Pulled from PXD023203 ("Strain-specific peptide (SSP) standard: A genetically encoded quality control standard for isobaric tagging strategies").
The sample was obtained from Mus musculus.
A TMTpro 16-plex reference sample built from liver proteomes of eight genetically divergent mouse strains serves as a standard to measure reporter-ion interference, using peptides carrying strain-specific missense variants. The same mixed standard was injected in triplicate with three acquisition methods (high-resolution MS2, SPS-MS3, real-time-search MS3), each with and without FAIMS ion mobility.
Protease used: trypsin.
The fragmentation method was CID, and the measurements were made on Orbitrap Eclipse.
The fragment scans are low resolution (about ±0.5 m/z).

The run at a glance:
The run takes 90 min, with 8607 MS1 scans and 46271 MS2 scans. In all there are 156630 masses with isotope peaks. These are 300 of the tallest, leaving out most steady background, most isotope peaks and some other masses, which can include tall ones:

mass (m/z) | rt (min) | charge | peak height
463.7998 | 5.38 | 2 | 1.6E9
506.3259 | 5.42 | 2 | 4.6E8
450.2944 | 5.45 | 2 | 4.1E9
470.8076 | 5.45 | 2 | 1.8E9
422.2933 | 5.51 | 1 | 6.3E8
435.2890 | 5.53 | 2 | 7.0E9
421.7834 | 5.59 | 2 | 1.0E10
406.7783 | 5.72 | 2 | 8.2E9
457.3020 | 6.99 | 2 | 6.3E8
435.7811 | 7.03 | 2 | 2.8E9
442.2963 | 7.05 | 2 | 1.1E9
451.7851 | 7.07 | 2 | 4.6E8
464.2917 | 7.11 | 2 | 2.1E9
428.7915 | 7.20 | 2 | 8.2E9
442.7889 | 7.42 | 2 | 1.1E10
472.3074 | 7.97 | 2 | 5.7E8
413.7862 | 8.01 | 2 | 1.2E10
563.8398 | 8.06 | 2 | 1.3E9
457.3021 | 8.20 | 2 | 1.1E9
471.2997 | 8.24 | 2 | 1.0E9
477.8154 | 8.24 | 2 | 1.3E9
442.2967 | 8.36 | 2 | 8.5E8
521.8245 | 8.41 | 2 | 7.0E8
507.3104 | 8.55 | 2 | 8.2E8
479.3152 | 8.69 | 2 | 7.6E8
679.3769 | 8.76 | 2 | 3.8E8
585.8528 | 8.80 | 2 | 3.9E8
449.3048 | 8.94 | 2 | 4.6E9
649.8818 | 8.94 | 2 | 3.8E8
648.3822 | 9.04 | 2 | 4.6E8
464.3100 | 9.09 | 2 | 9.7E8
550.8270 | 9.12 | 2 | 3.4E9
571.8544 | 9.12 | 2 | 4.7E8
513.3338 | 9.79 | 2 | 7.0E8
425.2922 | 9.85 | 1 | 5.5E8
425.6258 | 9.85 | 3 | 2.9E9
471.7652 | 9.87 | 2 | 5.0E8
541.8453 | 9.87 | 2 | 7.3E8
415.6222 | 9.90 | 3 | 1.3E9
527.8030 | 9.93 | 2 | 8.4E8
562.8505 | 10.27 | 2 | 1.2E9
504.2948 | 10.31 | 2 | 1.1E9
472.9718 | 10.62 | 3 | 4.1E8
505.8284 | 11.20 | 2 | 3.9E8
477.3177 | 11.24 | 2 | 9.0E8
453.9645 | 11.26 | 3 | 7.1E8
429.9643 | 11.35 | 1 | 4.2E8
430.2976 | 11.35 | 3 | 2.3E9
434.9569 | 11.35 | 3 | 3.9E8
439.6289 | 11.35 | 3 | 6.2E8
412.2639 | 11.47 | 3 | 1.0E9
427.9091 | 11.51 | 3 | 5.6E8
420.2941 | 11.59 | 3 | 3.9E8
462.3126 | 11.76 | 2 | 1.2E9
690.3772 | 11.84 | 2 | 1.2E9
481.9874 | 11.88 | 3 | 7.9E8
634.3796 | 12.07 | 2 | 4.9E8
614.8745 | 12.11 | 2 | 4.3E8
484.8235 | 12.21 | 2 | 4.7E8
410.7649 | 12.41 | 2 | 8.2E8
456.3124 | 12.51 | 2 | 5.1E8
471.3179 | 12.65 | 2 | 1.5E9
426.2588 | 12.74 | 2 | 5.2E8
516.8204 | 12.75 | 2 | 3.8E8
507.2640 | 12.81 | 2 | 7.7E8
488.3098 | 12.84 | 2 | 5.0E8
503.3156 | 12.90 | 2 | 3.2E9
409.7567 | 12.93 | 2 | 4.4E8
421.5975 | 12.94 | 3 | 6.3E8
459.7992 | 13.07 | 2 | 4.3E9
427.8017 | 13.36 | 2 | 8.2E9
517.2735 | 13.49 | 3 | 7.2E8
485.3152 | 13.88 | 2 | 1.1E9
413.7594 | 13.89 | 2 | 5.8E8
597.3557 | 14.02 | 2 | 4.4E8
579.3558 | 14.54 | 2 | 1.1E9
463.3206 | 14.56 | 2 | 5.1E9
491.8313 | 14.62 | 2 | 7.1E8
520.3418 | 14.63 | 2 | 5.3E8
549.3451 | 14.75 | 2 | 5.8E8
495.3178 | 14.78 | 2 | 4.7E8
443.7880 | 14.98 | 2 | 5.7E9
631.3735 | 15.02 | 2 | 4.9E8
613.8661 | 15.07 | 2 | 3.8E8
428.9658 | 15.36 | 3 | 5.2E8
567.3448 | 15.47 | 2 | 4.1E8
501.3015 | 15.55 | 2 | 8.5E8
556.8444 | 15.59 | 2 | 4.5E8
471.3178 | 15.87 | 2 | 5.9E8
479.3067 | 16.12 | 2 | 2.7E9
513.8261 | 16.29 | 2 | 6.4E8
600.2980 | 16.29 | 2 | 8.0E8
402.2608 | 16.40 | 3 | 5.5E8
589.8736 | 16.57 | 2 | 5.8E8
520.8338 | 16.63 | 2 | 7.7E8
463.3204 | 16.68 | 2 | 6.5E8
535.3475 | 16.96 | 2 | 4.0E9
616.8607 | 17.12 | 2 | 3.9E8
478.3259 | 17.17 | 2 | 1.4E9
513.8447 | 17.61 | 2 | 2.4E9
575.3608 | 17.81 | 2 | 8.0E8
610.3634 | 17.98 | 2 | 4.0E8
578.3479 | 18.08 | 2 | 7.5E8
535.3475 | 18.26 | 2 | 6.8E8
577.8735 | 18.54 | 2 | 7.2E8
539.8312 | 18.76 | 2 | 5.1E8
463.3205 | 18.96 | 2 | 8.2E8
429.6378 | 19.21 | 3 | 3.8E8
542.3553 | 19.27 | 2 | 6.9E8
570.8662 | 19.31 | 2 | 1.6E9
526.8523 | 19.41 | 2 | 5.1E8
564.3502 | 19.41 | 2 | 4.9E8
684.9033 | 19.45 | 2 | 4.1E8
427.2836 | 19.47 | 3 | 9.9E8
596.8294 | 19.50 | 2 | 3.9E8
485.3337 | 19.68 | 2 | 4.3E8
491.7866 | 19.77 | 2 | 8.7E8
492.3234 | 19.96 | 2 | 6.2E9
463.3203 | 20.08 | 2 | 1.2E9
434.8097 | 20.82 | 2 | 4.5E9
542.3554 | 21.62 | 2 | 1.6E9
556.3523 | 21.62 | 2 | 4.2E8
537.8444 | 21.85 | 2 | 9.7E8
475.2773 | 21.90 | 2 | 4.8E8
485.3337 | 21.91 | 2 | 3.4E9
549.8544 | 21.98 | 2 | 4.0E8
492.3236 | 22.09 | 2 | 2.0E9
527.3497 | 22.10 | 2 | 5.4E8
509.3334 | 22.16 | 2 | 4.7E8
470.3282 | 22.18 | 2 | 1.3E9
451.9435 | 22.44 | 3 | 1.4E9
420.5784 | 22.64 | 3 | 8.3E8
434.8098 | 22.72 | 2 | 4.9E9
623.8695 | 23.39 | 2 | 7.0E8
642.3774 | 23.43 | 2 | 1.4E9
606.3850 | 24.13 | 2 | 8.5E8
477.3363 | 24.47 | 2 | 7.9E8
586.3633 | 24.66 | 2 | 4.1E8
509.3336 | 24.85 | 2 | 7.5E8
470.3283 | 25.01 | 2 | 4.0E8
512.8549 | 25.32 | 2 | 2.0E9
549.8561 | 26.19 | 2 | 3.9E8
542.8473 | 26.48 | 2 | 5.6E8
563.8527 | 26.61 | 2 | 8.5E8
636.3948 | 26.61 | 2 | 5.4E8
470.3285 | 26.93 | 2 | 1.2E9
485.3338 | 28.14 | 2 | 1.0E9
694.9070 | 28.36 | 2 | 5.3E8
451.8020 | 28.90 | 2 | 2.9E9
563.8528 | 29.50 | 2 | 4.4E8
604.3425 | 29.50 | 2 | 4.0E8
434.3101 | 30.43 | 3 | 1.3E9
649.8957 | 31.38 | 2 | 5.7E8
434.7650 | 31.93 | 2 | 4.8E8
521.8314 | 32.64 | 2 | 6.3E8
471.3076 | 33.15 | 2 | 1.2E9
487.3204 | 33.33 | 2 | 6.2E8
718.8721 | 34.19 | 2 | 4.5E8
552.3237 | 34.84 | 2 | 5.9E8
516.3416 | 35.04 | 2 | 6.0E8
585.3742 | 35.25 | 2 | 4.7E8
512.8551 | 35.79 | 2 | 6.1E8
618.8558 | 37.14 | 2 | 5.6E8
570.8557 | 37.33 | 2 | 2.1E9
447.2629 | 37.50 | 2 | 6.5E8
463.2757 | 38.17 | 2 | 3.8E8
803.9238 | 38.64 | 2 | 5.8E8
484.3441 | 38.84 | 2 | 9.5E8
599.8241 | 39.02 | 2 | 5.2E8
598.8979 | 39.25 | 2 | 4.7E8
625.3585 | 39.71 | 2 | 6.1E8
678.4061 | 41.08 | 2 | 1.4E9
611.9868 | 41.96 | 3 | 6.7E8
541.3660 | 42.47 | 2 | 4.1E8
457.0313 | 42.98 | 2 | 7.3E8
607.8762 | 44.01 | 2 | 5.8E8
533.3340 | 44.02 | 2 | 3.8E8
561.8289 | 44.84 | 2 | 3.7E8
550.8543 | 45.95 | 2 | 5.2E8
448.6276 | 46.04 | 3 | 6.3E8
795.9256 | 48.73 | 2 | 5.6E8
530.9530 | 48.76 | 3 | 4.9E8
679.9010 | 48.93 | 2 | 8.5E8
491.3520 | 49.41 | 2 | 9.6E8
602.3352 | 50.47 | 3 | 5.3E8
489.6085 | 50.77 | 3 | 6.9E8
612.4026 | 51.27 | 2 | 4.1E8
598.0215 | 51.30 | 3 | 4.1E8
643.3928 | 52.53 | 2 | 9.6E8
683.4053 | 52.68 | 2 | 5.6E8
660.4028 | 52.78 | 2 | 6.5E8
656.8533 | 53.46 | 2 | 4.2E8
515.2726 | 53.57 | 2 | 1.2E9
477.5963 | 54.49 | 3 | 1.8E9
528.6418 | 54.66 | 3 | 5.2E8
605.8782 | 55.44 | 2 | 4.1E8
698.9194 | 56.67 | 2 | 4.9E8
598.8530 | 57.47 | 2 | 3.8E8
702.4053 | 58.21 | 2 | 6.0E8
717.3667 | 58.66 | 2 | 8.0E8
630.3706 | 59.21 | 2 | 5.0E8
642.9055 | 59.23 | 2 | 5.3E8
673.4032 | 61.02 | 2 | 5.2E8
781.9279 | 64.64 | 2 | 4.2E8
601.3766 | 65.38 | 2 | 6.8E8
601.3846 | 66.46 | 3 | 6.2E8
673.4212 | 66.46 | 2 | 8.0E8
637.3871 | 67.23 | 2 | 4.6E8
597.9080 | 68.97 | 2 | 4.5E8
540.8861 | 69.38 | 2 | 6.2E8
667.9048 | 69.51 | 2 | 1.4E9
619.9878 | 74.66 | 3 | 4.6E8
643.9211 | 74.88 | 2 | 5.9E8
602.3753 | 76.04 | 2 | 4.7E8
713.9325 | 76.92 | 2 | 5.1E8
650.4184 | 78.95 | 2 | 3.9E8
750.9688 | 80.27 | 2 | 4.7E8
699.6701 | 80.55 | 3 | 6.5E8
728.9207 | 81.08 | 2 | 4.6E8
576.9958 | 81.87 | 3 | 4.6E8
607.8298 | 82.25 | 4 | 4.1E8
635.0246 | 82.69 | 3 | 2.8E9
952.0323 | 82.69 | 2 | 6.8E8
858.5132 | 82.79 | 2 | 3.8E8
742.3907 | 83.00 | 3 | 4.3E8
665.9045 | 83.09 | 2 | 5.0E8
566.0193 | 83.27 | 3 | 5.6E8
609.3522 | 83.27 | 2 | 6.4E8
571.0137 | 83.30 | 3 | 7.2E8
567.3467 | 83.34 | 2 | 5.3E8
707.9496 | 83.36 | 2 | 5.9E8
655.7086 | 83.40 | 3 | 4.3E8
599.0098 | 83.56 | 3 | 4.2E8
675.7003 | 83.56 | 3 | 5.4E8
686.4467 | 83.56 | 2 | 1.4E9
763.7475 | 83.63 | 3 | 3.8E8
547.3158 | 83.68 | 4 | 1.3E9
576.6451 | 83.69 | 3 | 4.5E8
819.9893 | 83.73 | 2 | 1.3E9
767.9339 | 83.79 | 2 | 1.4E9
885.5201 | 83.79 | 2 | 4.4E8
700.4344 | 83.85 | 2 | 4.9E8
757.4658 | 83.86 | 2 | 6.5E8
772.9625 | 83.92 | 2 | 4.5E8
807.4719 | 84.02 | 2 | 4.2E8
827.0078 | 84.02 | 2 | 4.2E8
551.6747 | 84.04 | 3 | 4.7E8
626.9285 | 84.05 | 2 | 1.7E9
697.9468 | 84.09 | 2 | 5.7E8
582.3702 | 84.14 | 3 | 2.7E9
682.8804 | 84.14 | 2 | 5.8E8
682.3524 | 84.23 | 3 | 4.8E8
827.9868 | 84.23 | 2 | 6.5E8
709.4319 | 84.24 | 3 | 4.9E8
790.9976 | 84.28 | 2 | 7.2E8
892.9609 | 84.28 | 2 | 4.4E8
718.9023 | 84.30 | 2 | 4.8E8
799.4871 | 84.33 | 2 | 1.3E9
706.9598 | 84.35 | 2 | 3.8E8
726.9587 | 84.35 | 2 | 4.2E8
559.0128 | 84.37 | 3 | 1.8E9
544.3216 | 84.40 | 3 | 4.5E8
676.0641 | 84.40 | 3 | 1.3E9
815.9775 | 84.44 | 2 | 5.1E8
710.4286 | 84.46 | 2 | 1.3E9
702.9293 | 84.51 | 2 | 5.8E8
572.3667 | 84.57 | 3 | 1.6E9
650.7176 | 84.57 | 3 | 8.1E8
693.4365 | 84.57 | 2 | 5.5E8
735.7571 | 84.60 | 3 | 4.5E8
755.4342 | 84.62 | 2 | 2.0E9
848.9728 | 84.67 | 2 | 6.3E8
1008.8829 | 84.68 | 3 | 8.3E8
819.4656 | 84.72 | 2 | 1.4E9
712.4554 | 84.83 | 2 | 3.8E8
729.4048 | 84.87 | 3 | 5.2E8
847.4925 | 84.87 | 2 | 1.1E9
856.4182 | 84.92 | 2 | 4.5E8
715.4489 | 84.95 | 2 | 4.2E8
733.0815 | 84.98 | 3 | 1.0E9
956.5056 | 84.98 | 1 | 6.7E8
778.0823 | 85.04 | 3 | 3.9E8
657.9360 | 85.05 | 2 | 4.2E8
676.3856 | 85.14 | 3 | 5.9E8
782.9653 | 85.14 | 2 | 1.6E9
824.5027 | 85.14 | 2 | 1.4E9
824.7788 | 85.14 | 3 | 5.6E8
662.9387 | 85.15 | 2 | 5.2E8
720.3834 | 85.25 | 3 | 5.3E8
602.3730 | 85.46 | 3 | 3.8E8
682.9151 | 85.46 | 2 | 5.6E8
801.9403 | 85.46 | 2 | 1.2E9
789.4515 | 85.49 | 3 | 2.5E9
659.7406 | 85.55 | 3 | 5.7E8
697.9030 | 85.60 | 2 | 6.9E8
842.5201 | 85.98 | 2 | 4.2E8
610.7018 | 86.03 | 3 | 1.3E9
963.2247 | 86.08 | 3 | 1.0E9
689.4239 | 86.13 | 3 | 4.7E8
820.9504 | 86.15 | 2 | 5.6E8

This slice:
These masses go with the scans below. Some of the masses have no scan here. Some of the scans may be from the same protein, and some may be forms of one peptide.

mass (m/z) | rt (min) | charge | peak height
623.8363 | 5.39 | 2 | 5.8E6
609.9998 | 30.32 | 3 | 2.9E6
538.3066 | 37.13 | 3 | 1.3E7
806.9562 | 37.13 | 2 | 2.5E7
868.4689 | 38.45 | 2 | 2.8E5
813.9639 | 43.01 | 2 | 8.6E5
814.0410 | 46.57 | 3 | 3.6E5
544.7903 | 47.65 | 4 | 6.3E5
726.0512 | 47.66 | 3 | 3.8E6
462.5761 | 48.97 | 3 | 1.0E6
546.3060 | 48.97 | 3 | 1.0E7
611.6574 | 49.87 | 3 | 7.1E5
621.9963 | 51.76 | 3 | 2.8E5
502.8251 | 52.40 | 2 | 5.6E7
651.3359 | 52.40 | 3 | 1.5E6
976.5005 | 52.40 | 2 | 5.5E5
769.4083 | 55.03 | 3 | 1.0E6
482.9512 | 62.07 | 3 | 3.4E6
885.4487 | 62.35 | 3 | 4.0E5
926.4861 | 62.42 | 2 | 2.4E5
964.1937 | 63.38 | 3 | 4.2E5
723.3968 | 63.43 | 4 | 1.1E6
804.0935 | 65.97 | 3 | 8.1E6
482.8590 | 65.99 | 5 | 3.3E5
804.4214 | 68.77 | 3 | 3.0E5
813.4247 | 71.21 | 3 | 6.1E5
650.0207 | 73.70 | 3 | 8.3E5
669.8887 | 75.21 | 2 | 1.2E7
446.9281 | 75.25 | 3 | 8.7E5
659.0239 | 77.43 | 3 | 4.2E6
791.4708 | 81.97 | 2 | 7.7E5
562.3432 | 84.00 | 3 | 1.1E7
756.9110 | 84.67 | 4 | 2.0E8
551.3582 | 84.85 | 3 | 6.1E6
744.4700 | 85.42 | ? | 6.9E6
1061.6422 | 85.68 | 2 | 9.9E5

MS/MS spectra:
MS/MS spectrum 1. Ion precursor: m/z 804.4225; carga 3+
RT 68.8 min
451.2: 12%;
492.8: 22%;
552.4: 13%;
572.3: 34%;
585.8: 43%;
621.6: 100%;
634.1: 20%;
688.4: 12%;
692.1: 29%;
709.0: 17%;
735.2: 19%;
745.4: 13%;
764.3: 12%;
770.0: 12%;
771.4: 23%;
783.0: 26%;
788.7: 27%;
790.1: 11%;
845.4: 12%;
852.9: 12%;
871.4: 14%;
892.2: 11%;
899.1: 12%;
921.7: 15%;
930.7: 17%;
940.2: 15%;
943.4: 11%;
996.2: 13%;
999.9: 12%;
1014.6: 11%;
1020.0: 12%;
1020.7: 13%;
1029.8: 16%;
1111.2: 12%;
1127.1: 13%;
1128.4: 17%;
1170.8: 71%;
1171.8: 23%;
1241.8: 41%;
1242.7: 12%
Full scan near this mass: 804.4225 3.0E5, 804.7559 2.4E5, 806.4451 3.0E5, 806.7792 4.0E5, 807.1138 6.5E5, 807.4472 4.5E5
Matched peaks: 451.2 is y1 +K[+304.2071] | 552.4 is y2 +T | 871.4 is y5 +YGV | 1029.8 is y7 +SA | 572.3 is y8++ +N[+0.9840] | 1241.8 is y9 +P | 621.6 is y9++ | 492.8 is b7++ | 1170.8 is b8 +W | 585.8 is b8++ | 692.1 is b10++ +PN[+0.9840] | 771.4 is b12++ +SA | 852.9 is b13++ +Y | 930.7 is b15++ +GV | 921.7 is b15-H2O++ | 1171.8 is b8 isotope | 1242.7 is y9 isotope
Putative IDs:
- [+304.2071]-GVHAEEGWPN[+0.9840]SAYGVTK[+304.2071]	near certain, 98%
Source protein: Carbonyl reductase [NADPH] 1 (Cbr1, P48758)

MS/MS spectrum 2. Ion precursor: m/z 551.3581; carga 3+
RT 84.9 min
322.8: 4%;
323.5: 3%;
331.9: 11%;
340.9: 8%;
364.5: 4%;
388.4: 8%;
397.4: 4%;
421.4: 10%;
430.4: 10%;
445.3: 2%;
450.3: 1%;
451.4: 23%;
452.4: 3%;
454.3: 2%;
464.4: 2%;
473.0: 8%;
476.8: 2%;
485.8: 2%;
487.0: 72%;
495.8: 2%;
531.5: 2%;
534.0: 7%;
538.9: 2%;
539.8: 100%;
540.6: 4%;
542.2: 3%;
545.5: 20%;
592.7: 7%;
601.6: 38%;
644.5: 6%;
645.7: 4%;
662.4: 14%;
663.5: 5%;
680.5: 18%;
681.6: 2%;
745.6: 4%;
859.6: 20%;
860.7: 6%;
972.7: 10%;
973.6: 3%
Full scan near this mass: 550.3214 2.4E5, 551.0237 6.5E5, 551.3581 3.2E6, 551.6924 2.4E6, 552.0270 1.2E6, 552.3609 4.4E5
Matched peaks: 451.4 is y1 +K[+304.2071] | 680.5 is y3 +QT | 340.9 is y3++ | 397.4 is y4++ +I | 531.5 is b2 +[+304.2071]-IL | 644.5 is b3 +L | 745.6 is b4 +T | 859.6 is b5 +N | 430.4 is b5++ | 972.7 is b6 +I | 487.0 is b6++ | 601.6 is b8++ +QT | 662.4 is y3-H2O | 388.4 is y4-H2O++ | 445.3 is y5-H2O++ | 364.5 is b4-H2O++ | 421.4 is b5-H2O++ | 545.5 is precursor-H2O+++ | 452.4 is y1 isotope | 681.6 is y3 isotope | 860.7 is b5 isotope | 973.6 is b6 isotope
Putative IDs:
- [+304.2071]-ILLTNIQTK[+304.2071]	near certain, 99%
Source protein: Bifunctional coenzyme A synthase (Coasy, Q9DBL7)

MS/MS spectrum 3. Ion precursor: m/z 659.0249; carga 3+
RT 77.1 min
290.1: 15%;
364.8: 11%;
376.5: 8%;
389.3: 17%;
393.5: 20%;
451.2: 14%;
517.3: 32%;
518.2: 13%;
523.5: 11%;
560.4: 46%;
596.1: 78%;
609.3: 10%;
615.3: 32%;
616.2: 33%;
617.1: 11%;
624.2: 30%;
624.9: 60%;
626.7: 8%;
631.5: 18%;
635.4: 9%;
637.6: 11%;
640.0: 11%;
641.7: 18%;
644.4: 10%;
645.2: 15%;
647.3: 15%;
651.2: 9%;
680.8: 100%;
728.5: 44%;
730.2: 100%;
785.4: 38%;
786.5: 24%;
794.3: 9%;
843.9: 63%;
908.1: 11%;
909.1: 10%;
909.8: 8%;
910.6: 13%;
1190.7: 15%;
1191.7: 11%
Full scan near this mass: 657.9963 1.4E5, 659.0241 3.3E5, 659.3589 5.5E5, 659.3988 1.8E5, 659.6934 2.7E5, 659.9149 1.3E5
Matched peaks: nothing assigned
Putative IDs: unknown

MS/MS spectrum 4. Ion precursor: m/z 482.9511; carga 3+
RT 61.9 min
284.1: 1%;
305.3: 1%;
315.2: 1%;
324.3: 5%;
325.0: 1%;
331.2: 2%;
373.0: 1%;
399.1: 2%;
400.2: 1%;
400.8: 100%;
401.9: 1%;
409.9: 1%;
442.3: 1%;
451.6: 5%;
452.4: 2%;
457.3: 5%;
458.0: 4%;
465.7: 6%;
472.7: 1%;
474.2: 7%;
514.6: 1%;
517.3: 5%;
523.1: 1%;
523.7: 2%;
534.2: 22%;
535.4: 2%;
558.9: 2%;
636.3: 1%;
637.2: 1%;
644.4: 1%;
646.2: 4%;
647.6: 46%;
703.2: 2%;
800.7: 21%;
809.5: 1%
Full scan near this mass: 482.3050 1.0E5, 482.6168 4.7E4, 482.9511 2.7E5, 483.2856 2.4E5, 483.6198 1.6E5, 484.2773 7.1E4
Matched peaks: 800.7 is y7 | 400.8 is y7++ | 534.2 is b2 +TK[+304.2071] | 647.6 is b3 +L | 324.3 is b3++ | 465.7 is b5++ +PW | 523.7 is b6++ +D | 535.4 is b2 isotope
Putative IDs:
- TK[+304.2071]LPWDAVGR	near certain, 99%
Source protein: Hydroxymethylglutaryl-CoA synthase, mitochondrial (Hmgcs2, P54869)

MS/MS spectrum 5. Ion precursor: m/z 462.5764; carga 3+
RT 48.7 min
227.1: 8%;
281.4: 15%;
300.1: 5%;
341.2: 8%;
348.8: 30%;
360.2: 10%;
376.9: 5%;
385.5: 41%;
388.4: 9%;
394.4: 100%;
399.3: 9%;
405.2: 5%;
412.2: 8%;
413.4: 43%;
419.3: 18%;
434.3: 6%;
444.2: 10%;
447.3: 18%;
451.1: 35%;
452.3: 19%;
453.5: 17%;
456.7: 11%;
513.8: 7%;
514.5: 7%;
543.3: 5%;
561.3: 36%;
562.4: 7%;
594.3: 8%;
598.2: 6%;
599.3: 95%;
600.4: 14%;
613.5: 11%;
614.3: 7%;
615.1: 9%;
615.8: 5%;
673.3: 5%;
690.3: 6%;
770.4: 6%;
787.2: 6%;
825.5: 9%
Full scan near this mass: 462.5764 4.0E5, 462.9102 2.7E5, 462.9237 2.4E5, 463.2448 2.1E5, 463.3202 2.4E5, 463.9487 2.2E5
Matched peaks: 360.2 is y3 +QGR | 447.3 is y4 +S | 561.3 is y5 +N | 281.4 is y5++ | 690.3 is y6 +E | 394.4 is y7++ +P | 599.3 is b2 +[+304.2071]-FF | 348.8 is b3++ +P | 825.5 is b4 +E | 413.4 is b4++ | 513.8 is b6++ +NS | 543.3 is y5-H2O | 673.3 is y6-NH3 | 770.4 is y7-NH3 | 456.7 is precursor-H2O+++ | 562.4 is y5 isotope | 600.4 is b2 isotope
Putative IDs:
- [+304.2071]-FFPENSQGR	near certain, 99%
Source protein: Cytochrome P450 4V2 (Cyp4v2, Q9DBW0)

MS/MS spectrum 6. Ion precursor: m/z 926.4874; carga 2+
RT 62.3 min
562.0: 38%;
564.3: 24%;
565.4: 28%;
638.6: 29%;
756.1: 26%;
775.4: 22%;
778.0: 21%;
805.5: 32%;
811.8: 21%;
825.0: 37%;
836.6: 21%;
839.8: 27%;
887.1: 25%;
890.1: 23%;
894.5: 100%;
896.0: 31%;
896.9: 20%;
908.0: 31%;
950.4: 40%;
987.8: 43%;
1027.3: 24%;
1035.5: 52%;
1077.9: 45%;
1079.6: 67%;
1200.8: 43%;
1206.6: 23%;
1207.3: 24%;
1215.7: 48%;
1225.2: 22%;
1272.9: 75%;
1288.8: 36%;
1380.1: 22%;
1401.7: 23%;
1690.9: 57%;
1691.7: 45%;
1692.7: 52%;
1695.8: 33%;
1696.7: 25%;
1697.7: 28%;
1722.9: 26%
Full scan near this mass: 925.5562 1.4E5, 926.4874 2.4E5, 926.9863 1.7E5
Matched peaks: 839.8 is y5 | 1200.8 is y8 +MTE | 1272.9 is b9 | 1401.7 is b10 +E
Putative IDs:
- [+304.2071]-AYLMTEGSDEK[+304.2071]	very likely, 90%
Source protein: Mitofusin-1 (Mfn1, Q811U4)

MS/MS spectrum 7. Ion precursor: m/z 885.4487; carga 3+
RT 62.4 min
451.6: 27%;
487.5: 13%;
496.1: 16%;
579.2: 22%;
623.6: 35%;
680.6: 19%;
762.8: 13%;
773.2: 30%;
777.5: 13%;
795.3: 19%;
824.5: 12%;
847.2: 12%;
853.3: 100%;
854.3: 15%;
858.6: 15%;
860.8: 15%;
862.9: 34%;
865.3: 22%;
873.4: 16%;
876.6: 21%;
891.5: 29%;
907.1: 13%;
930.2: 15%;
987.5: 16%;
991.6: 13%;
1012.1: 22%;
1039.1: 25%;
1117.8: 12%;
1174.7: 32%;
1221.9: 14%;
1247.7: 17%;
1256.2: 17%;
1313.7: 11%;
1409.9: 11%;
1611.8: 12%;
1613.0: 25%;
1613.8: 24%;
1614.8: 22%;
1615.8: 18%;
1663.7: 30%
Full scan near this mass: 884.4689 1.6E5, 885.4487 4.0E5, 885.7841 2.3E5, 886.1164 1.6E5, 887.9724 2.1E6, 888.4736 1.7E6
Matched peaks: 579.2 is y2 +QK[+304.2071] | 680.6 is y3 +T | 795.3 is y4 +D | 991.6 is y6 +PV | 1409.9 is y10 | 891.5 is b5 | 1174.7 is b8 +PDA | 623.6 is b9++ +A | 1663.7 is b13 | 777.5 is y4-H2O | 876.6 is y5-H2O | 873.4 is b5-H2O or y14-H2O++
Putative IDs:
- [+304.2071]-EQSLEPDAATSDDPVDTQK[+304.2071]	near certain, 99%
Source protein: Rab-interacting lysosomal protein (Rilp, Q5ND29)

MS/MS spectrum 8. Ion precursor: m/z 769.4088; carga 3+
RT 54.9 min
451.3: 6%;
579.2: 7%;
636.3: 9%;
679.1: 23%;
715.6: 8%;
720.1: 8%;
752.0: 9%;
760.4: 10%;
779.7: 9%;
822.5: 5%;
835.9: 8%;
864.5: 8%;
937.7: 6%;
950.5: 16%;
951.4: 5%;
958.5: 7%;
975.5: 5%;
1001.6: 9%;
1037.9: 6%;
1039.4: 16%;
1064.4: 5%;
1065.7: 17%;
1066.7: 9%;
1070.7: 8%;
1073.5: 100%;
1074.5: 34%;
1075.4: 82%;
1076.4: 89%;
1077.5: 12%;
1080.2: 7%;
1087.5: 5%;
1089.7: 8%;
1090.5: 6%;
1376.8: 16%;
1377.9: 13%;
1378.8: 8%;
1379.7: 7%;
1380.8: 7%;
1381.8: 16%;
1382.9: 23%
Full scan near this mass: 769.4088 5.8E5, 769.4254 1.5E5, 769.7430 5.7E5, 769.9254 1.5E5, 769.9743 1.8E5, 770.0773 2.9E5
Matched peaks: 451.3 is y1 +K[+304.2071] | 636.3 is y4 +GGA | 679.1 is y10++ | 950.5 is b6 | 715.6 is b10++ | 779.7 is b11++ +Q | 835.9 is b12++ +L | 864.5 is b13++ +G | 951.4 is b6 isotope
Putative IDs:
- [+304.2071]-SVTNEDVTQEQLGGAK[+304.2071] plus a sodium ion in place of a proton (+21.982 Da), site not determined	toss-up, 40%
Source protein: Propionyl-CoA carboxylase beta chain, mitochondrial (Pccb, Q99MN9), if the peptide is right

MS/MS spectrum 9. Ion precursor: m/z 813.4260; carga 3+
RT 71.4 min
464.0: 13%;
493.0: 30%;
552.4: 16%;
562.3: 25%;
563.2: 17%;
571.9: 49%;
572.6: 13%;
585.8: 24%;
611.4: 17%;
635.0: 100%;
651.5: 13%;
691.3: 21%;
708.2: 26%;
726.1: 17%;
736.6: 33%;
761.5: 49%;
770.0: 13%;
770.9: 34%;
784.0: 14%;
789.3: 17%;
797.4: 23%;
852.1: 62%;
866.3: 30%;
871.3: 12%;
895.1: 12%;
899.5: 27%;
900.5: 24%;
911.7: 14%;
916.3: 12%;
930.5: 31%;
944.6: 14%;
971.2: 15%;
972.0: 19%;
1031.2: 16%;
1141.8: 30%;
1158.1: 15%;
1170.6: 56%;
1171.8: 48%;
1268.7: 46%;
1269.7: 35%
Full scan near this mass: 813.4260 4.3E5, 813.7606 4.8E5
Against scan 1, the neutral mass is about 27.01 Da heavier. Shared peaks include scan 1's b7++, b8, b8++, y2 and y5. Moved by the same mass, divided by the ion's charge: scan 1's b13++ to 866.3, y9 to 1268.7, y9++ to 635.0.
Matched peaks: 552.4 is y2 +TK[+304.2071] | 651.5 is y3 +V | 708.2 is y4 +G | 871.3 is y5 +Y | 1268.7 is y9 | 635.0 is y9++ | 493.0 is b7++ | 1170.6 is b8 +W | 585.8 is b8++ | 691.3 is b10++ +PN | 866.3 is b13++ +S[+27.9949]AY | 899.5 is a6 | 1269.7 is y9 isotope
Putative IDs:
- [+304.2071]-GVHAEEGWPNS[+27.9949]AYGVTK[+304.2071]	toss-up, 60%
- [+304.2071]-GVHAEEGWPNSAYGVT[+27.9949]K[+304.2071]	long shot, 5%
Too few site-determining ions to place the modification firmly.
Source protein: Carbonyl reductase [NADPH] 1 (Cbr1, P48758), if the peptide is right

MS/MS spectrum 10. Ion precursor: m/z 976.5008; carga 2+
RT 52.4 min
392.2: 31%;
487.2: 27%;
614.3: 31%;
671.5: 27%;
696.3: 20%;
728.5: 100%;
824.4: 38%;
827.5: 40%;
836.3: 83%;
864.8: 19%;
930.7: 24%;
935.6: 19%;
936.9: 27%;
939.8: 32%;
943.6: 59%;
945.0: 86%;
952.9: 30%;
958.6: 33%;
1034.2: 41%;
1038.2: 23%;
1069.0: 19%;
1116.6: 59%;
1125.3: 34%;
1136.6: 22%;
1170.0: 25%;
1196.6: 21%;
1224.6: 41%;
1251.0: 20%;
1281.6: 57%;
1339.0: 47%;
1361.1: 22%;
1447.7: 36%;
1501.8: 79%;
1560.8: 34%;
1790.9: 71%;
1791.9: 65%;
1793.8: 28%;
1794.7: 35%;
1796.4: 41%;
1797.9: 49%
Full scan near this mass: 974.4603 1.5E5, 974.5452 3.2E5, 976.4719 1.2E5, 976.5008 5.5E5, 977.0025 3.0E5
Matched peaks: 614.3 is y2 +YK[+304.2071] | 671.5 is y3 +G | 728.5 is y4 +G | 827.5 is y5 +V | 1116.6 is y7 +C[+57.0215]E | 1447.7 is y10 +SED | 1560.8 is y11 +L | 392.2 is b1 +[+304.2071]-S | 1224.6 is b8 | 1281.6 is b9 +G | 1501.8 is b11 +GY | 1196.6 is a8
Putative IDs:
- [+304.2071]-SLSEDC[+57.0215]EVGGYK[+304.2071]	near certain, 99%
Source protein: Cytochrome P450 4V2 (Cyp4v2, Q9DBW0)

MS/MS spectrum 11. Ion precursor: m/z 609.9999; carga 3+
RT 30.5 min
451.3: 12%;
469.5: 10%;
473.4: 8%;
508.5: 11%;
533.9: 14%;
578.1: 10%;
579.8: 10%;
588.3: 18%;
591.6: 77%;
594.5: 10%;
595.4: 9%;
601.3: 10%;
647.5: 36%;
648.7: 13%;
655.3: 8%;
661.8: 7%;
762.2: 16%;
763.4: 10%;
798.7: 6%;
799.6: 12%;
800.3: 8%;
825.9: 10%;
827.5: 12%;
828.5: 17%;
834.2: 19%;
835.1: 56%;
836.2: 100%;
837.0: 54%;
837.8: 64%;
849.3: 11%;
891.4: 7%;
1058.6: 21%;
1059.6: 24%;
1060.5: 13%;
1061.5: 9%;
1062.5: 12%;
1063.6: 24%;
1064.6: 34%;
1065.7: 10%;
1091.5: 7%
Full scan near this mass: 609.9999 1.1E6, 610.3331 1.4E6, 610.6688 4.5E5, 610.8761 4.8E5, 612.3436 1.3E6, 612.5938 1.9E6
Matched peaks: 647.5 is y6 | 762.2 is y7 +D | 891.4 is y8 +E | 1091.5 is y10 +AE | 469.5 is b3++ +[+304.2071]-K[+304.2071]AE | 533.9 is b4++ +E | 591.6 is b5++ +D | 798.7 is b9++ | 827.5 is b10++ +G | 648.7 is y6 isotope
Putative IDs:
- [+304.2071]-K[+304.2071]AEEDWTGAGR	near certain, 99%
Source protein: Cytochrome P450 4V2 (Cyp4v2, Q9DBW0)

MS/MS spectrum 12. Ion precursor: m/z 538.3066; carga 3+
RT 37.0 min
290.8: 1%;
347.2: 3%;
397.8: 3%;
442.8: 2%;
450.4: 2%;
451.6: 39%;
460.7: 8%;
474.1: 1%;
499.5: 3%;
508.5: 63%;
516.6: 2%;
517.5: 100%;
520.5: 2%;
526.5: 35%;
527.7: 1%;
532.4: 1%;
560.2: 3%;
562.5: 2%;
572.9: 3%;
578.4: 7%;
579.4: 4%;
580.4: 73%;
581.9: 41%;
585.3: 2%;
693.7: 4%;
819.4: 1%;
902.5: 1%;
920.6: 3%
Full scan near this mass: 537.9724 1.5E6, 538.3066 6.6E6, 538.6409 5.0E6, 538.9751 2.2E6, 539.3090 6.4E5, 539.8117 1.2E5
Matched peaks: 451.6 is y1 +K[+304.2071] | 580.4 is y2 +E | 693.7 is y3 +L | 397.8 is y4++ +T | 578.4 is b3 +[+304.2071]-DAS | 819.4 is b6 +PGS | 920.6 is b7 +T | 517.5 is b8++ +L | 581.9 is b9++ +E | 508.5 is b8-H2O++ | 572.9 is b9-H2O++
Putative IDs:
- [+304.2071]-DASPGSTLEK[+304.2071]	near certain, 98%
Source protein: a variant or close relative of Hydroxymethylglutaryl-CoA synthase, mitochondrial (Hmgcs2, P54869)

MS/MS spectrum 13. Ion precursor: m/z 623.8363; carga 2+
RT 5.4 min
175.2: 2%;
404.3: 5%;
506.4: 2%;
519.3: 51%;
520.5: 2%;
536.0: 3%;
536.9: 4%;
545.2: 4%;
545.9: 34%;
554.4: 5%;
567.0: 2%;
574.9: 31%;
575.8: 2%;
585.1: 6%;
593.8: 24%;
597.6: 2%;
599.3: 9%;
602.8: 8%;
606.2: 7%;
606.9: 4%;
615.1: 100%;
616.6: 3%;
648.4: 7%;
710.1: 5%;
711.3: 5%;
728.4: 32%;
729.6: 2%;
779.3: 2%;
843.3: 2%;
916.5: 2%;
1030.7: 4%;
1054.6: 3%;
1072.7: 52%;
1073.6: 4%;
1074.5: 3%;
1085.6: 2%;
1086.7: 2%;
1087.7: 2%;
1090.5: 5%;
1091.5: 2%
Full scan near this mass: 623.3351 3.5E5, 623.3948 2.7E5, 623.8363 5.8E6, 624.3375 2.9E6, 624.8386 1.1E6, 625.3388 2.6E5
Matched peaks: 599.3 is y4 | 728.4 is y5 +E | 404.3 is b1 +[+304.2071]-V | 519.3 is b2 +D | 648.4 is b3 +E | 779.3 is b4 +M | 916.5 is b5 +H | 1072.7 is b6 +R | 536.9 is b6++ | 1054.6 is b6-H2O | 615.1 is precursor-H2O++ | 1073.6 is b6 isotope
Putative IDs:
- [+304.2071]-VDEMHRR	near certain, 99%
Source protein: Hydroxymethylglutaryl-CoA synthase, mitochondrial (Hmgcs2, P54869)

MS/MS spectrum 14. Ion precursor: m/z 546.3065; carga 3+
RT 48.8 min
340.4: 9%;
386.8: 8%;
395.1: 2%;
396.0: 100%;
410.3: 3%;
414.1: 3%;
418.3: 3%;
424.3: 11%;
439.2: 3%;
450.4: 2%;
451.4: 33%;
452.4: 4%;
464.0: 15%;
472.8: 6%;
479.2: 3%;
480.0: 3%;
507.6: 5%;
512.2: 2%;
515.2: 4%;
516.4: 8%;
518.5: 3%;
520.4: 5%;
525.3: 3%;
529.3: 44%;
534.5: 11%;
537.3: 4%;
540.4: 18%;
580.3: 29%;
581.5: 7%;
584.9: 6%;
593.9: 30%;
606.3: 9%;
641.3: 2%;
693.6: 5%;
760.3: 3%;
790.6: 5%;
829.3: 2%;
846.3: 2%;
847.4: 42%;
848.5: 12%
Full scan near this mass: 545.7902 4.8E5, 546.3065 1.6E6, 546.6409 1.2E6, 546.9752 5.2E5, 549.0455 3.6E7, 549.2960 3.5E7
Matched peaks: 451.4 is y1 +K[+304.2071] | 580.3 is y2 +E | 693.6 is y3 +L | 790.6 is y4 +P | 396.0 is y4++ | 516.4 is y7++ +PGS | 606.3 is b3 +[+304.2071]-DAS[+27.9949] | 760.3 is b5 +PG | 847.4 is b6 +S | 424.3 is b6++ | 472.8 is b7++ +P | 529.3 is b8++ +L | 593.9 is b9++ +E | 464.0 is b7-H2O++ | 540.4 is precursor-H2O+++ | 452.4 is y1 isotope | 581.5 is y2 isotope | 848.5 is b6 isotope
Putative IDs:
- [+304.2071]-DAS[+27.9949]PGSPLEK[+304.2071]	very likely, 85%
Source protein: Hydroxymethylglutaryl-CoA synthase, mitochondrial (Hmgcs2, P54869)

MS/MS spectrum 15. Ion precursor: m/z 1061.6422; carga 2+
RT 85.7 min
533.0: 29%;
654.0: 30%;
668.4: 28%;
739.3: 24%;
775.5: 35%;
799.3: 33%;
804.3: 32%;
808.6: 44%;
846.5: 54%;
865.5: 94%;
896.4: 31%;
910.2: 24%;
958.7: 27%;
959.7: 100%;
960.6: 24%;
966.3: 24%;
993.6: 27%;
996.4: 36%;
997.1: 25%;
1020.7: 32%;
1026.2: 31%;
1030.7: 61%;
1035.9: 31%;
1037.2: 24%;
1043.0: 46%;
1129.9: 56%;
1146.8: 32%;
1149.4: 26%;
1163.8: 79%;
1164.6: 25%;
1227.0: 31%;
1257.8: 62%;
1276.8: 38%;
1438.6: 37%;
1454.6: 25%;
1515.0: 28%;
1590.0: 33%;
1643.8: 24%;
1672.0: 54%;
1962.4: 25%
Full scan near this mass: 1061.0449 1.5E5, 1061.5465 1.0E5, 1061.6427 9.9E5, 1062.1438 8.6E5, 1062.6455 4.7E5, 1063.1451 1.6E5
Matched peaks: 808.6 is y4 | 865.5 is y5 +G | 993.6 is y6 +Q | 1163.8 is y8 +AV | 1276.8 is y9 +I | 739.3 is y11++ +EA | 1590.0 is y12 +I | 775.5 is b4 | 846.5 is b5 +A | 959.7 is b6 +I | 1030.7 is b7 +A | 1257.8 is b9 +VQ | 1672.0 is b13 | 960.6 is b6 isotope
Putative IDs:
- [+304.2071]-VEIEAIAVQGPFIK[+304.2071]	near certain, 99%
Source protein: 2-iminobutanoate/2-iminopropanoate deaminase (Rida, P52760)

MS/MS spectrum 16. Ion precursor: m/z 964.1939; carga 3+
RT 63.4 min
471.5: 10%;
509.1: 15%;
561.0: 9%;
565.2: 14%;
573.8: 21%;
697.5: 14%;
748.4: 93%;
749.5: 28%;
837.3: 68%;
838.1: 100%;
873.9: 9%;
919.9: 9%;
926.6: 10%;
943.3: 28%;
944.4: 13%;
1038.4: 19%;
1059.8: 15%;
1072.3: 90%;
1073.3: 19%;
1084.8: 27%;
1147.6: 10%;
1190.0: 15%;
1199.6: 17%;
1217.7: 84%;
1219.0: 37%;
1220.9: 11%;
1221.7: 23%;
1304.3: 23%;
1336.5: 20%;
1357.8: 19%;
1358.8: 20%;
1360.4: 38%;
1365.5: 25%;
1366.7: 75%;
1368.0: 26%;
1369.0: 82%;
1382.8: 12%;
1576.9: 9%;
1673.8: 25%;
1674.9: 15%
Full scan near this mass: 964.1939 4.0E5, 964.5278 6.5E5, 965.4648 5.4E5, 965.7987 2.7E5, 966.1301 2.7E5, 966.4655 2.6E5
Matched peaks: 748.4 is y6 | 1576.9 is y11 | 1673.8 is y12 +P | 837.3 is y12++ | 1059.8 is b6 | 573.8 is b7++ +S | 1217.7 is b8 +A | 1072.3 is b14++ | 1358.8 is b19++ | 1199.6 is b8-H2O | 1220.9 is y19-H2O++ or b17++ | 749.5 is y6 isotope | 1674.9 is y12 isotope
Putative IDs:
- [+304.2071]-QQLQEQSAPPSK[+304.2071]PDGQLQFR	very likely, 90%
Source protein: Nucleobindin-1 (Nucb1, Q02819)

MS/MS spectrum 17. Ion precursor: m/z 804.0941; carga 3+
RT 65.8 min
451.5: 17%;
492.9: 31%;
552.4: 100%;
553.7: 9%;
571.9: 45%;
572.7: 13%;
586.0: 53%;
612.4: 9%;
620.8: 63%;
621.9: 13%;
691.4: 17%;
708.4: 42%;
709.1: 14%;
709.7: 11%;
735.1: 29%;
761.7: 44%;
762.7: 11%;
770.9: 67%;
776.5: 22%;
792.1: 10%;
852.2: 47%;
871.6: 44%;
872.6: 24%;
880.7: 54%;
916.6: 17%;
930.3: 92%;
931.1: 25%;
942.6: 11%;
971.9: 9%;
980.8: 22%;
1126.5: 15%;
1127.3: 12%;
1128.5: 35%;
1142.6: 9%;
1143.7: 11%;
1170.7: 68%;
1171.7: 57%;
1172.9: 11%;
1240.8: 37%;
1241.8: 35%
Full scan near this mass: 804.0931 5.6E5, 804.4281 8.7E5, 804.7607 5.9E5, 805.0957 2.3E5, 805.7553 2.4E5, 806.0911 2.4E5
Relative to scan 1, this peptide measures about 0.99 Da lighter. Recurring here: scan 1's b7++, b8, b8++, b15++, y1, y2 and y5.
Matched peaks: 451.5 is y1 +K[+304.2071] | 552.4 is y2 +T | 708.4 is y4 +GV | 871.6 is y5 +Y | 942.6 is y6 +A | 1143.7 is y8 +NS | 1240.8 is y9 +P | 620.8 is y9++ | 492.9 is b7++ | 1170.7 is b8 +W | 586.0 is b8++ | 691.4 is b10++ +PN | 735.1 is b11++ +S | 852.2 is b13++ +AY | 880.7 is b14++ +G | 930.3 is b15++ +V | 980.8 is b16++ +T | 872.6 is y5 isotope | 1171.7 is b8 isotope | 1241.8 is y9 isotope
Putative IDs:
- [+304.2071]-GVHAEEGWPNSAYGVTK[+304.2071]	near certain, 99%
Source protein: Carbonyl reductase [NADPH] 1 (Cbr1, P48758)

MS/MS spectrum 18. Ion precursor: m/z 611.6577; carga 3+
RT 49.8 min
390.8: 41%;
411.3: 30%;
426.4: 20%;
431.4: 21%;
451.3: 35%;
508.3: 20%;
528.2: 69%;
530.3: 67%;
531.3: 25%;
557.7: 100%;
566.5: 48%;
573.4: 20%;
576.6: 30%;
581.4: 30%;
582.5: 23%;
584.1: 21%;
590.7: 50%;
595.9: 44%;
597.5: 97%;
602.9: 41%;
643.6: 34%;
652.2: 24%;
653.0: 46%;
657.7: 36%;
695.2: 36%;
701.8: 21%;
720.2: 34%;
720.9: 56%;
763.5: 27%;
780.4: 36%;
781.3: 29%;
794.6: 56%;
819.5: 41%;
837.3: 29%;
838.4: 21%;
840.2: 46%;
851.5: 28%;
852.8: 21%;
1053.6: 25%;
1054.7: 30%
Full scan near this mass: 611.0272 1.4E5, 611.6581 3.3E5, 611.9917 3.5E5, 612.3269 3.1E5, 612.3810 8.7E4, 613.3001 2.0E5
Matched peaks: 431.4 is y3 +QQR | 530.3 is y4 +V | 780.4 is y6 +HL | 390.8 is y6++ | 851.5 is y7 +A | 426.4 is y7++ | 557.7 is y9++ +VY | 720.2 is b4 | 819.5 is b5 +V | 1053.6 is b7 +YA | 595.9 is b8++ +H | 652.2 is b9++ +L | 701.8 is b10++ +V | 643.6 is y5 or b9-H2O++ | 531.3 is y4 isotope
Putative IDs:
- [+304.2071]-DGQDVYAHLVQQR	near certain, 99%
Source protein: Antigen peptide transporter 2 (Tap2, P36371)

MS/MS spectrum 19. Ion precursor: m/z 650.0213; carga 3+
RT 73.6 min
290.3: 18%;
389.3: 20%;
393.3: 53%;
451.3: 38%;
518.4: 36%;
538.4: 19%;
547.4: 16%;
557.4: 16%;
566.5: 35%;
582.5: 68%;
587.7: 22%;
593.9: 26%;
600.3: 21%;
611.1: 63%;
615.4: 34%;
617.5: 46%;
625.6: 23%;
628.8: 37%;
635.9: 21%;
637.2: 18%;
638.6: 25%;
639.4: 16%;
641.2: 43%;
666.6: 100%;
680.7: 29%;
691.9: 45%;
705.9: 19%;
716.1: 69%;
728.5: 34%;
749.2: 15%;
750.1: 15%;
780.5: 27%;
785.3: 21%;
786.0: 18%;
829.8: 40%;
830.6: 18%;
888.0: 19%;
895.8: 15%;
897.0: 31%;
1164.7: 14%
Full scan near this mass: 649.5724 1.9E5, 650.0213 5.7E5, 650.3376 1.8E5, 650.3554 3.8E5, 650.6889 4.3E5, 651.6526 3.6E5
Matched peaks: 290.3 is y2 +DR | 389.3 is y3 +V | 518.4 is y4 +Q[+0.9840] | 617.5 is y5 +V | 582.5 is y10++ | 611.1 is y11++ +G | 615.4 is b4 | 728.5 is b5 +I | 785.3 is b6 +G | 666.6 is b11++ | 716.1 is b12++ +V | 780.5 is b13++ +Q[+0.9840] | 829.8 is b14++ +V | 600.3 is y5-NH3
Putative IDs:
- [+304.2071]-APAAIGPYSQAVQ[+0.9840]VDR	very likely, 90%
Source protein: 2-iminobutanoate/2-iminopropanoate deaminase (Rida, P52760)

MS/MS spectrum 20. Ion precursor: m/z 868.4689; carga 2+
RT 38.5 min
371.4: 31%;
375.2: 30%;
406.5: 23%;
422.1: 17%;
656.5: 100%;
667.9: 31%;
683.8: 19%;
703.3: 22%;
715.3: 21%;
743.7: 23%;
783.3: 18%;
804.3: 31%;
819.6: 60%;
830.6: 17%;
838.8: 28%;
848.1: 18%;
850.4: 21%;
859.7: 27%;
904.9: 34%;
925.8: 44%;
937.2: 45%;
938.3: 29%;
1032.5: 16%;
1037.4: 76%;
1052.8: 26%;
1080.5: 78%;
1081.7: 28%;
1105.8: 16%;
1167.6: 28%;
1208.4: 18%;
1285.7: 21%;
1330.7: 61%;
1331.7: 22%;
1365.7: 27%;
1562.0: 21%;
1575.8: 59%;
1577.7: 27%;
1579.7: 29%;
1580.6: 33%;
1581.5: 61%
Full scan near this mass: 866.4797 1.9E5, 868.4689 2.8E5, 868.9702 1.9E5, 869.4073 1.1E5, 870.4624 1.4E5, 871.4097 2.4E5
Matched peaks: 371.4 is y3 +PVR | 1080.5 is y10 | 1167.6 is y11 +S | 1330.7 is y12 +Y | 406.5 is b1 +[+304.2071]-T | 656.5 is b3 +YS | 1365.7 is b10 | 859.7 is precursor-H2O++ | 1081.7 is y10 isotope | 1331.7 is y12 isotope
Putative IDs:
- [+304.2071]-TYSPGLQGQEPVR	very likely, 90%
Source protein: E3 ubiquitin-protein ligase RNF213 (Rnf213, E9Q555)

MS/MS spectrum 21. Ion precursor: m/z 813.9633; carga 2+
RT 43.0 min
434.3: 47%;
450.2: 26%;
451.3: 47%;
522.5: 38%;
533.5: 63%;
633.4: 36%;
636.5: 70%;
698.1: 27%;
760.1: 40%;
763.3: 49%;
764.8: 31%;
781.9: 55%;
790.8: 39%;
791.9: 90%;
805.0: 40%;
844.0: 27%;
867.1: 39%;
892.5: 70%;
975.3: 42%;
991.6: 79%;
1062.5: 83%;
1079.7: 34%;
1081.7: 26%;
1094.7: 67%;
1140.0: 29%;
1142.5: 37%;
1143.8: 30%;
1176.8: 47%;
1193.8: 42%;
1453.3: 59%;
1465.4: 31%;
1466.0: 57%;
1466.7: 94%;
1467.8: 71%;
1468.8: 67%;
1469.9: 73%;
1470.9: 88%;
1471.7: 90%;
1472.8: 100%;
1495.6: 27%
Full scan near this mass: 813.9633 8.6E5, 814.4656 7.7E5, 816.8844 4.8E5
Matched peaks: 451.3 is y1 +K[+304.2071] | 636.5 is y3 +AN | 1094.7 is y7 | 1193.8 is y8 +V | 434.3 is b1 +[+304.2071]-E | 533.5 is b2 +V | 763.3 is b4 +TE | 892.5 is b5 +E | 991.6 is b6 +V | 1062.5 is b7 +A | 1176.8 is b8 +N | 805.0 is precursor-H2O++
Putative IDs:
- [+304.2071]-EVTEEVANK[+304.2071]	near certain, 99%
Source protein: Mitofusin-1 (Mfn1, Q811U4)

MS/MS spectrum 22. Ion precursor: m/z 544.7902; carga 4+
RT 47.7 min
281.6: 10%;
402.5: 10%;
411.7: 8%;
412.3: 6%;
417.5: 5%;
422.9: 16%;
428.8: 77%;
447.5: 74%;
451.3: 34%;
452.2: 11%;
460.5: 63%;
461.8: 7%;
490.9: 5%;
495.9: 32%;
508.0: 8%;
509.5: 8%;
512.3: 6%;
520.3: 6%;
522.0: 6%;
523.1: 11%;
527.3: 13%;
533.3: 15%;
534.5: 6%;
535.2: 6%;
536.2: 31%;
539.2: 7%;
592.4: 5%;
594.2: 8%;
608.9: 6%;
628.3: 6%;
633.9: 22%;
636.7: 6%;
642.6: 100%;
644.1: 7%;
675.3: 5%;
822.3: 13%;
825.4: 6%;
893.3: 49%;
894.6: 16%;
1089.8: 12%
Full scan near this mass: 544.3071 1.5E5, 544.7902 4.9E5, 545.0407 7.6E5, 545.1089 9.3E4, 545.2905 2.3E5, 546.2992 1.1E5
Matched peaks: 451.3 is y1 +K[+304.2071] | 460.5 is y6++ | 642.6 is y10++ | 592.4 is b3 +[+304.2071]-ADT | 893.3 is b6 +DDA | 535.2 is y8-H2O++ | 536.2 is b8-H2O++ | 411.7 is y5++ or b5++ | 495.9 is y7++ or b7++ | 633.9 is y10-NH3++ or y10-H2O++ | 822.3 is b5 or y5 | 452.2 is y1 isotope
Putative IDs:
- [+304.2071]-ADTDDAPVPAPAGDQK[+304.2071]	near certain, 99%
Source protein: Nucleobindin-1 (Nucb1, Q02819)

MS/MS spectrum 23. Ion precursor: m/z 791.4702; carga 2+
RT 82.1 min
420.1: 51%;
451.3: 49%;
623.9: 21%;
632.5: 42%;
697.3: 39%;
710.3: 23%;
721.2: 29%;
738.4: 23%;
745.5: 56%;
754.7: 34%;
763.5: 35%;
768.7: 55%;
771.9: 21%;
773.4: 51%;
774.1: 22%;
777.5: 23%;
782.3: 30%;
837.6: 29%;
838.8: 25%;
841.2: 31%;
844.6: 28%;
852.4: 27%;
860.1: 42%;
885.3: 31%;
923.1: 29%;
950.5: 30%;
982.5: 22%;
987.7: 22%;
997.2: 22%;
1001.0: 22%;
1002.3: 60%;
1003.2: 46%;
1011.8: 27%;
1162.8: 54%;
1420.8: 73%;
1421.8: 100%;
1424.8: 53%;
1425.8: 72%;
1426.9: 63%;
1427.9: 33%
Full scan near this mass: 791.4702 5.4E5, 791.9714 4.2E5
Matched peaks: 451.3 is y1 +K[+304.2071] | 738.4 is y4 +DS[+27.9949]G | 837.6 is y5 +V | 950.5 is y6 +I | 1162.8 is y8 +VI | 420.1 is b1 +[+304.2071]-D | 632.5 is b3 +VI | 745.5 is b4 +I | 844.6 is b5 +V | 721.2 is y4-NH3 | 782.3 is precursor-H2O++
Putative IDs:
- [+304.2071]-DVIIVDS[+27.9949]GK[+304.2071]	likely, 70%
Source protein: Peptidyl-prolyl cis-trans isomerase B (Ppib, P24369), if the peptide is right

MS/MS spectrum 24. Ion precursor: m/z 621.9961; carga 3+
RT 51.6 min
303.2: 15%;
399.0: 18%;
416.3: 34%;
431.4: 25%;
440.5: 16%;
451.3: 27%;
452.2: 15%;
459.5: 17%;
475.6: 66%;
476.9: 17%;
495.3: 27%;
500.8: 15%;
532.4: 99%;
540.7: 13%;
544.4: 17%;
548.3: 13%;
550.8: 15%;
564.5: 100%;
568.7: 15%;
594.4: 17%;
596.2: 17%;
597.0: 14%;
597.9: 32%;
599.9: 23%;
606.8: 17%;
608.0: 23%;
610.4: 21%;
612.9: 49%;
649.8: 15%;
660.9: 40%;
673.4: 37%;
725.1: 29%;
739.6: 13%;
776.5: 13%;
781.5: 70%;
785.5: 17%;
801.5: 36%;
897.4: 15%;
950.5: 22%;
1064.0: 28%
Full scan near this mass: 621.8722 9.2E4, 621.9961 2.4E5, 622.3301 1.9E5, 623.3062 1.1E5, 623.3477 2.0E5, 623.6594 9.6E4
Matched peaks: 303.2 is y2 +QR | 416.3 is y3 +L | 544.4 is y4 +Q | 673.4 is y5 +E | 801.5 is y6 +Q | 440.5 is b5++ | 950.5 is b6 +A | 475.6 is b6++ | 532.4 is b7++ +L | 660.9 is b9++ +QE | 725.1 is b10++ +Q | 781.5 is b11++ +L
Putative IDs:
- [+304.2071]-SQETEALQEQLQR	near certain, 99%
Source protein: Rab-interacting lysosomal protein (Rilp, Q5ND29)

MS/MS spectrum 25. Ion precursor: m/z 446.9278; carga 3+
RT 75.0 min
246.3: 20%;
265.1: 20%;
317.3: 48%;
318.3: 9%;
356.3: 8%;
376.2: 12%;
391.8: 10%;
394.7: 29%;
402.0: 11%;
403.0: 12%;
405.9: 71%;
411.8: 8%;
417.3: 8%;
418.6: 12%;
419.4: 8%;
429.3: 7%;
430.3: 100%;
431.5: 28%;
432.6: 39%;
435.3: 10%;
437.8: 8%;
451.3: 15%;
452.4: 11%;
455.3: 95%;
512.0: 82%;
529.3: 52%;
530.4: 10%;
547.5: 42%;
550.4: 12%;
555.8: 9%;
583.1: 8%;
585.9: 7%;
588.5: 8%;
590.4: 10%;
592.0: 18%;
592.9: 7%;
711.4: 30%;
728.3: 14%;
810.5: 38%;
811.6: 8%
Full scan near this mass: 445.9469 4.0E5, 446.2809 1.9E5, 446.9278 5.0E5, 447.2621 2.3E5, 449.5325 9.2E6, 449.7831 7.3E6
Matched peaks: 246.3 is y2 +AR | 317.3 is y3 +A | 430.3 is y4 +L | 529.3 is y5 +V | 265.1 is y5++ | 711.4 is b4 | 810.5 is b5 +V | 405.9 is b5++ | 455.3 is b6++ +V | 512.0 is b7++ +L | 547.5 is b8++ +A | 583.1 is b9++ +A | 391.8 is y8-H2O++ | 435.3 is y9-H2O++ | 431.5 is y4 isotope | 530.4 is y5 isotope | 811.6 is b5 isotope
Putative IDs:
- [+304.2071]-FSGDVVLAAR	near certain, 99%
Source protein: Carbonyl reductase [NADPH] 1 (Cbr1, P48758)

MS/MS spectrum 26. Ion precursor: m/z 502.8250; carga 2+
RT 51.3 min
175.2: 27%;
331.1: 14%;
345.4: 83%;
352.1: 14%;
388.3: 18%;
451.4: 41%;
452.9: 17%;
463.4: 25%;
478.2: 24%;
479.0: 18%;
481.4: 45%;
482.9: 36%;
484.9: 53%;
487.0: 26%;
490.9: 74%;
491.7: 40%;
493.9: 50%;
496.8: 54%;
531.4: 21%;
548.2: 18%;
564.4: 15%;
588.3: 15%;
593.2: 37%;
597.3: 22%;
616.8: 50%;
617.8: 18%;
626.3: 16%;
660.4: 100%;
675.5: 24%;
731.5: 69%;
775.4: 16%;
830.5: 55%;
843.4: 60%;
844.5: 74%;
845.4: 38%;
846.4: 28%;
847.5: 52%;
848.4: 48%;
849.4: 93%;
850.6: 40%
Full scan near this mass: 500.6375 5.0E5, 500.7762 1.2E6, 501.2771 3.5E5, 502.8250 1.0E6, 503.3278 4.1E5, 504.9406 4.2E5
Matched peaks: nothing assigned
Putative IDs: unassigned

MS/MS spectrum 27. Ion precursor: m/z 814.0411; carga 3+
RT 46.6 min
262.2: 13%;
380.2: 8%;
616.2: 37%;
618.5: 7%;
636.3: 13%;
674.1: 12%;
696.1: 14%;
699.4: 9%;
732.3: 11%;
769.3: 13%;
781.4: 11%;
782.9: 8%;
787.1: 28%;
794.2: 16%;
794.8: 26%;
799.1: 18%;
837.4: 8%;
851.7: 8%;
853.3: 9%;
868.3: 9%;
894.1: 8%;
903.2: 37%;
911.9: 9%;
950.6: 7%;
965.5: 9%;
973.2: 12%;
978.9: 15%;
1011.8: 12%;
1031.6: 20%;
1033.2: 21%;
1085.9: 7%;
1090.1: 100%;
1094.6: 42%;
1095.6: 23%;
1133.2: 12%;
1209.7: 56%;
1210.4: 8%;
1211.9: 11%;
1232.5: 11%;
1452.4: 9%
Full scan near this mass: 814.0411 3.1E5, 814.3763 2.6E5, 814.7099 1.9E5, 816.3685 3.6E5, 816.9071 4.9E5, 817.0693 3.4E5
Matched peaks: 262.2 is y2 +SR | 781.4 is y6 | 868.3 is y7 +S | 1209.7 is y10 +PED | 674.1 is y11++ +H | 794.8 is y13++ +LE | 903.2 is y15++ +TD | 636.3 is b3 +[+304.2071]-SED | 965.5 is b6 +TDL | 1094.6 is b7 +E | 616.2 is b8++ +H | 787.1 is b11++ +PED | 911.9 is b13++ +SY | 1090.1 is b16++ +LQD | 894.1 is y15-H2O++ | 1095.6 is b7 isotope
Putative IDs:
- [+304.2071]-SEDTDLEHPEDSYLQDSR	near certain, 99%
Source protein: Calmin (Clmn, Q8C5W0)

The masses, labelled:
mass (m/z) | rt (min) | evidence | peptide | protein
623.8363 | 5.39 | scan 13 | [+304.2071]-VDEMHRR | Hmgcs2
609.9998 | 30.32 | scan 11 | [+304.2071]-K[+304.2071]AEEDWTGAGR | Cyp4v2
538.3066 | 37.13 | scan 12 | [+304.2071]-DASPGSTLEK[+304.2071] | a variant or close relative of Hmgcs2
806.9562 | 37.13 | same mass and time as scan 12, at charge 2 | [+304.2071]-DASPGSTLEK[+304.2071] | a variant or close relative of Hmgcs2
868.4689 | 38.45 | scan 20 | [+304.2071]-TYSPGLQGQEPVR | Rnf213
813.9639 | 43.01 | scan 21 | [+304.2071]-EVTEEVANK[+304.2071] | Mfn1
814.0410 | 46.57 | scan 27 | [+304.2071]-SEDTDLEHPEDSYLQDSR | Clmn
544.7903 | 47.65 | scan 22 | [+304.2071]-ADTDDAPVPAPAGDQK[+304.2071] | Nucb1
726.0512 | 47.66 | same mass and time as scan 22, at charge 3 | [+304.2071]-ADTDDAPVPAPAGDQK[+304.2071] | Nucb1
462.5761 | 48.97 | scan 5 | [+304.2071]-FFPENSQGR | Cyp4v2
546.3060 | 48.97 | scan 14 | [+304.2071]-DAS[+27.9949]PGSPLEK[+304.2071] | Hmgcs2
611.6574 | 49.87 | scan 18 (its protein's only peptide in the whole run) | [+304.2071]-DGQDVYAHLVQQR | Tap2 (rests on one peptide)
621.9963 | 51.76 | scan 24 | [+304.2071]-SQETEALQEQLQR | Rilp
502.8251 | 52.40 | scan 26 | unassigned | -
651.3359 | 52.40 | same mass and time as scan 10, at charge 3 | [+304.2071]-SLSEDC[+57.0215]EVGGYK[+304.2071] | Cyp4v2
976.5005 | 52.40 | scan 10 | [+304.2071]-SLSEDC[+57.0215]EVGGYK[+304.2071] | Cyp4v2
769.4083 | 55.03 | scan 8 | [+304.2071]-SVTNEDVTQEQLGGAK[+304.2071] plus a sodium ion in place of a proton (+21.982 Da), site not determined (only a guess) | Pccb, if the peptide is right
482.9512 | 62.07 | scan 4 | TK[+304.2071]LPWDAVGR | Hmgcs2
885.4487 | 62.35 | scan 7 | [+304.2071]-EQSLEPDAATSDDPVDTQK[+304.2071] | Rilp
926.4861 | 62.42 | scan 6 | [+304.2071]-AYLMTEGSDEK[+304.2071] | Mfn1
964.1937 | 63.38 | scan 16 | [+304.2071]-QQLQEQSAPPSK[+304.2071]PDGQLQFR | Nucb1
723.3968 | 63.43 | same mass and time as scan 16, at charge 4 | [+304.2071]-QQLQEQSAPPSK[+304.2071]PDGQLQFR | Nucb1
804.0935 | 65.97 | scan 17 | [+304.2071]-GVHAEEGWPNSAYGVTK[+304.2071] | Cbr1
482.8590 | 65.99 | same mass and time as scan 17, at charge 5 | [+304.2071]-GVHAEEGWPNSAYGVTK[+304.2071] | Cbr1
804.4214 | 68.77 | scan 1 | [+304.2071]-GVHAEEGWPN[+0.9840]SAYGVTK[+304.2071] | Cbr1
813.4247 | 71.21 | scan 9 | [+304.2071]-GVHAEEGWPNS[+27.9949]AYGVTK[+304.2071] (uncertain) | Cbr1, if the peptide is right
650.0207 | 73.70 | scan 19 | [+304.2071]-APAAIGPYSQAVQ[+0.9840]VDR | Rida
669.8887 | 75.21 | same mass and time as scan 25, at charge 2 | [+304.2071]-FSGDVVLAAR | Cbr1
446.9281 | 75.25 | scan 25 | [+304.2071]-FSGDVVLAAR | Cbr1
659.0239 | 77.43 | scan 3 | unassigned | -
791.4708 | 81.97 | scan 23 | [+304.2071]-DVIIVDS[+27.9949]GK[+304.2071] (uncertain) | Ppib, if the peptide is right
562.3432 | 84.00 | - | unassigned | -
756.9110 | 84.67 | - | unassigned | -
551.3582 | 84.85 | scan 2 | [+304.2071]-ILLTNIQTK[+304.2071] | Coasy
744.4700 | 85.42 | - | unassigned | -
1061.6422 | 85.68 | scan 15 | [+304.2071]-VEIEAIAVQGPFIK[+304.2071] | Rida

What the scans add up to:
- Scans 1, 17 and 25: 2 peptides of Carbonyl reductase [NADPH] 1 (Cbr1, P48758). These scans cover residues 29-38 and 182-198 of its 277 residues. Scan 9 may belong here too.
- Scans 4, 12, 13 and 14: 4 peptides of Hydroxymethylglutaryl-CoA synthase, mitochondrial (Hmgcs2, P54869) or of its close relatives.
- Scans 5, 10 and 11: 3 peptides of Cytochrome P450 4V2 (Cyp4v2, Q9DBW0). These scans cover residues 277-287, 401-412 and 444-452 of its 525 residues.
- Scans 6 and 21: 2 peptides of Mitofusin-1 (Mfn1, Q811U4). These scans cover residues 123-133 and 400-408 of its 741 residues.
- Scans 7 and 24: 2 peptides of Rab-interacting lysosomal protein (Rilp, Q5ND29). These scans cover residues 137-149 and 191-209 of its 369 residues.
- Scans 15 and 19: 2 peptides of 2-iminobutanoate/2-iminopropanoate deaminase (Rida, P52760). These scans cover residues 14-29 and 121-134 of its 135 residues.
- Scans 16 and 22: 2 peptides of Nucleobindin-1 (Nucb1, Q02819). These scans cover residues 400-435 of its 459 residues.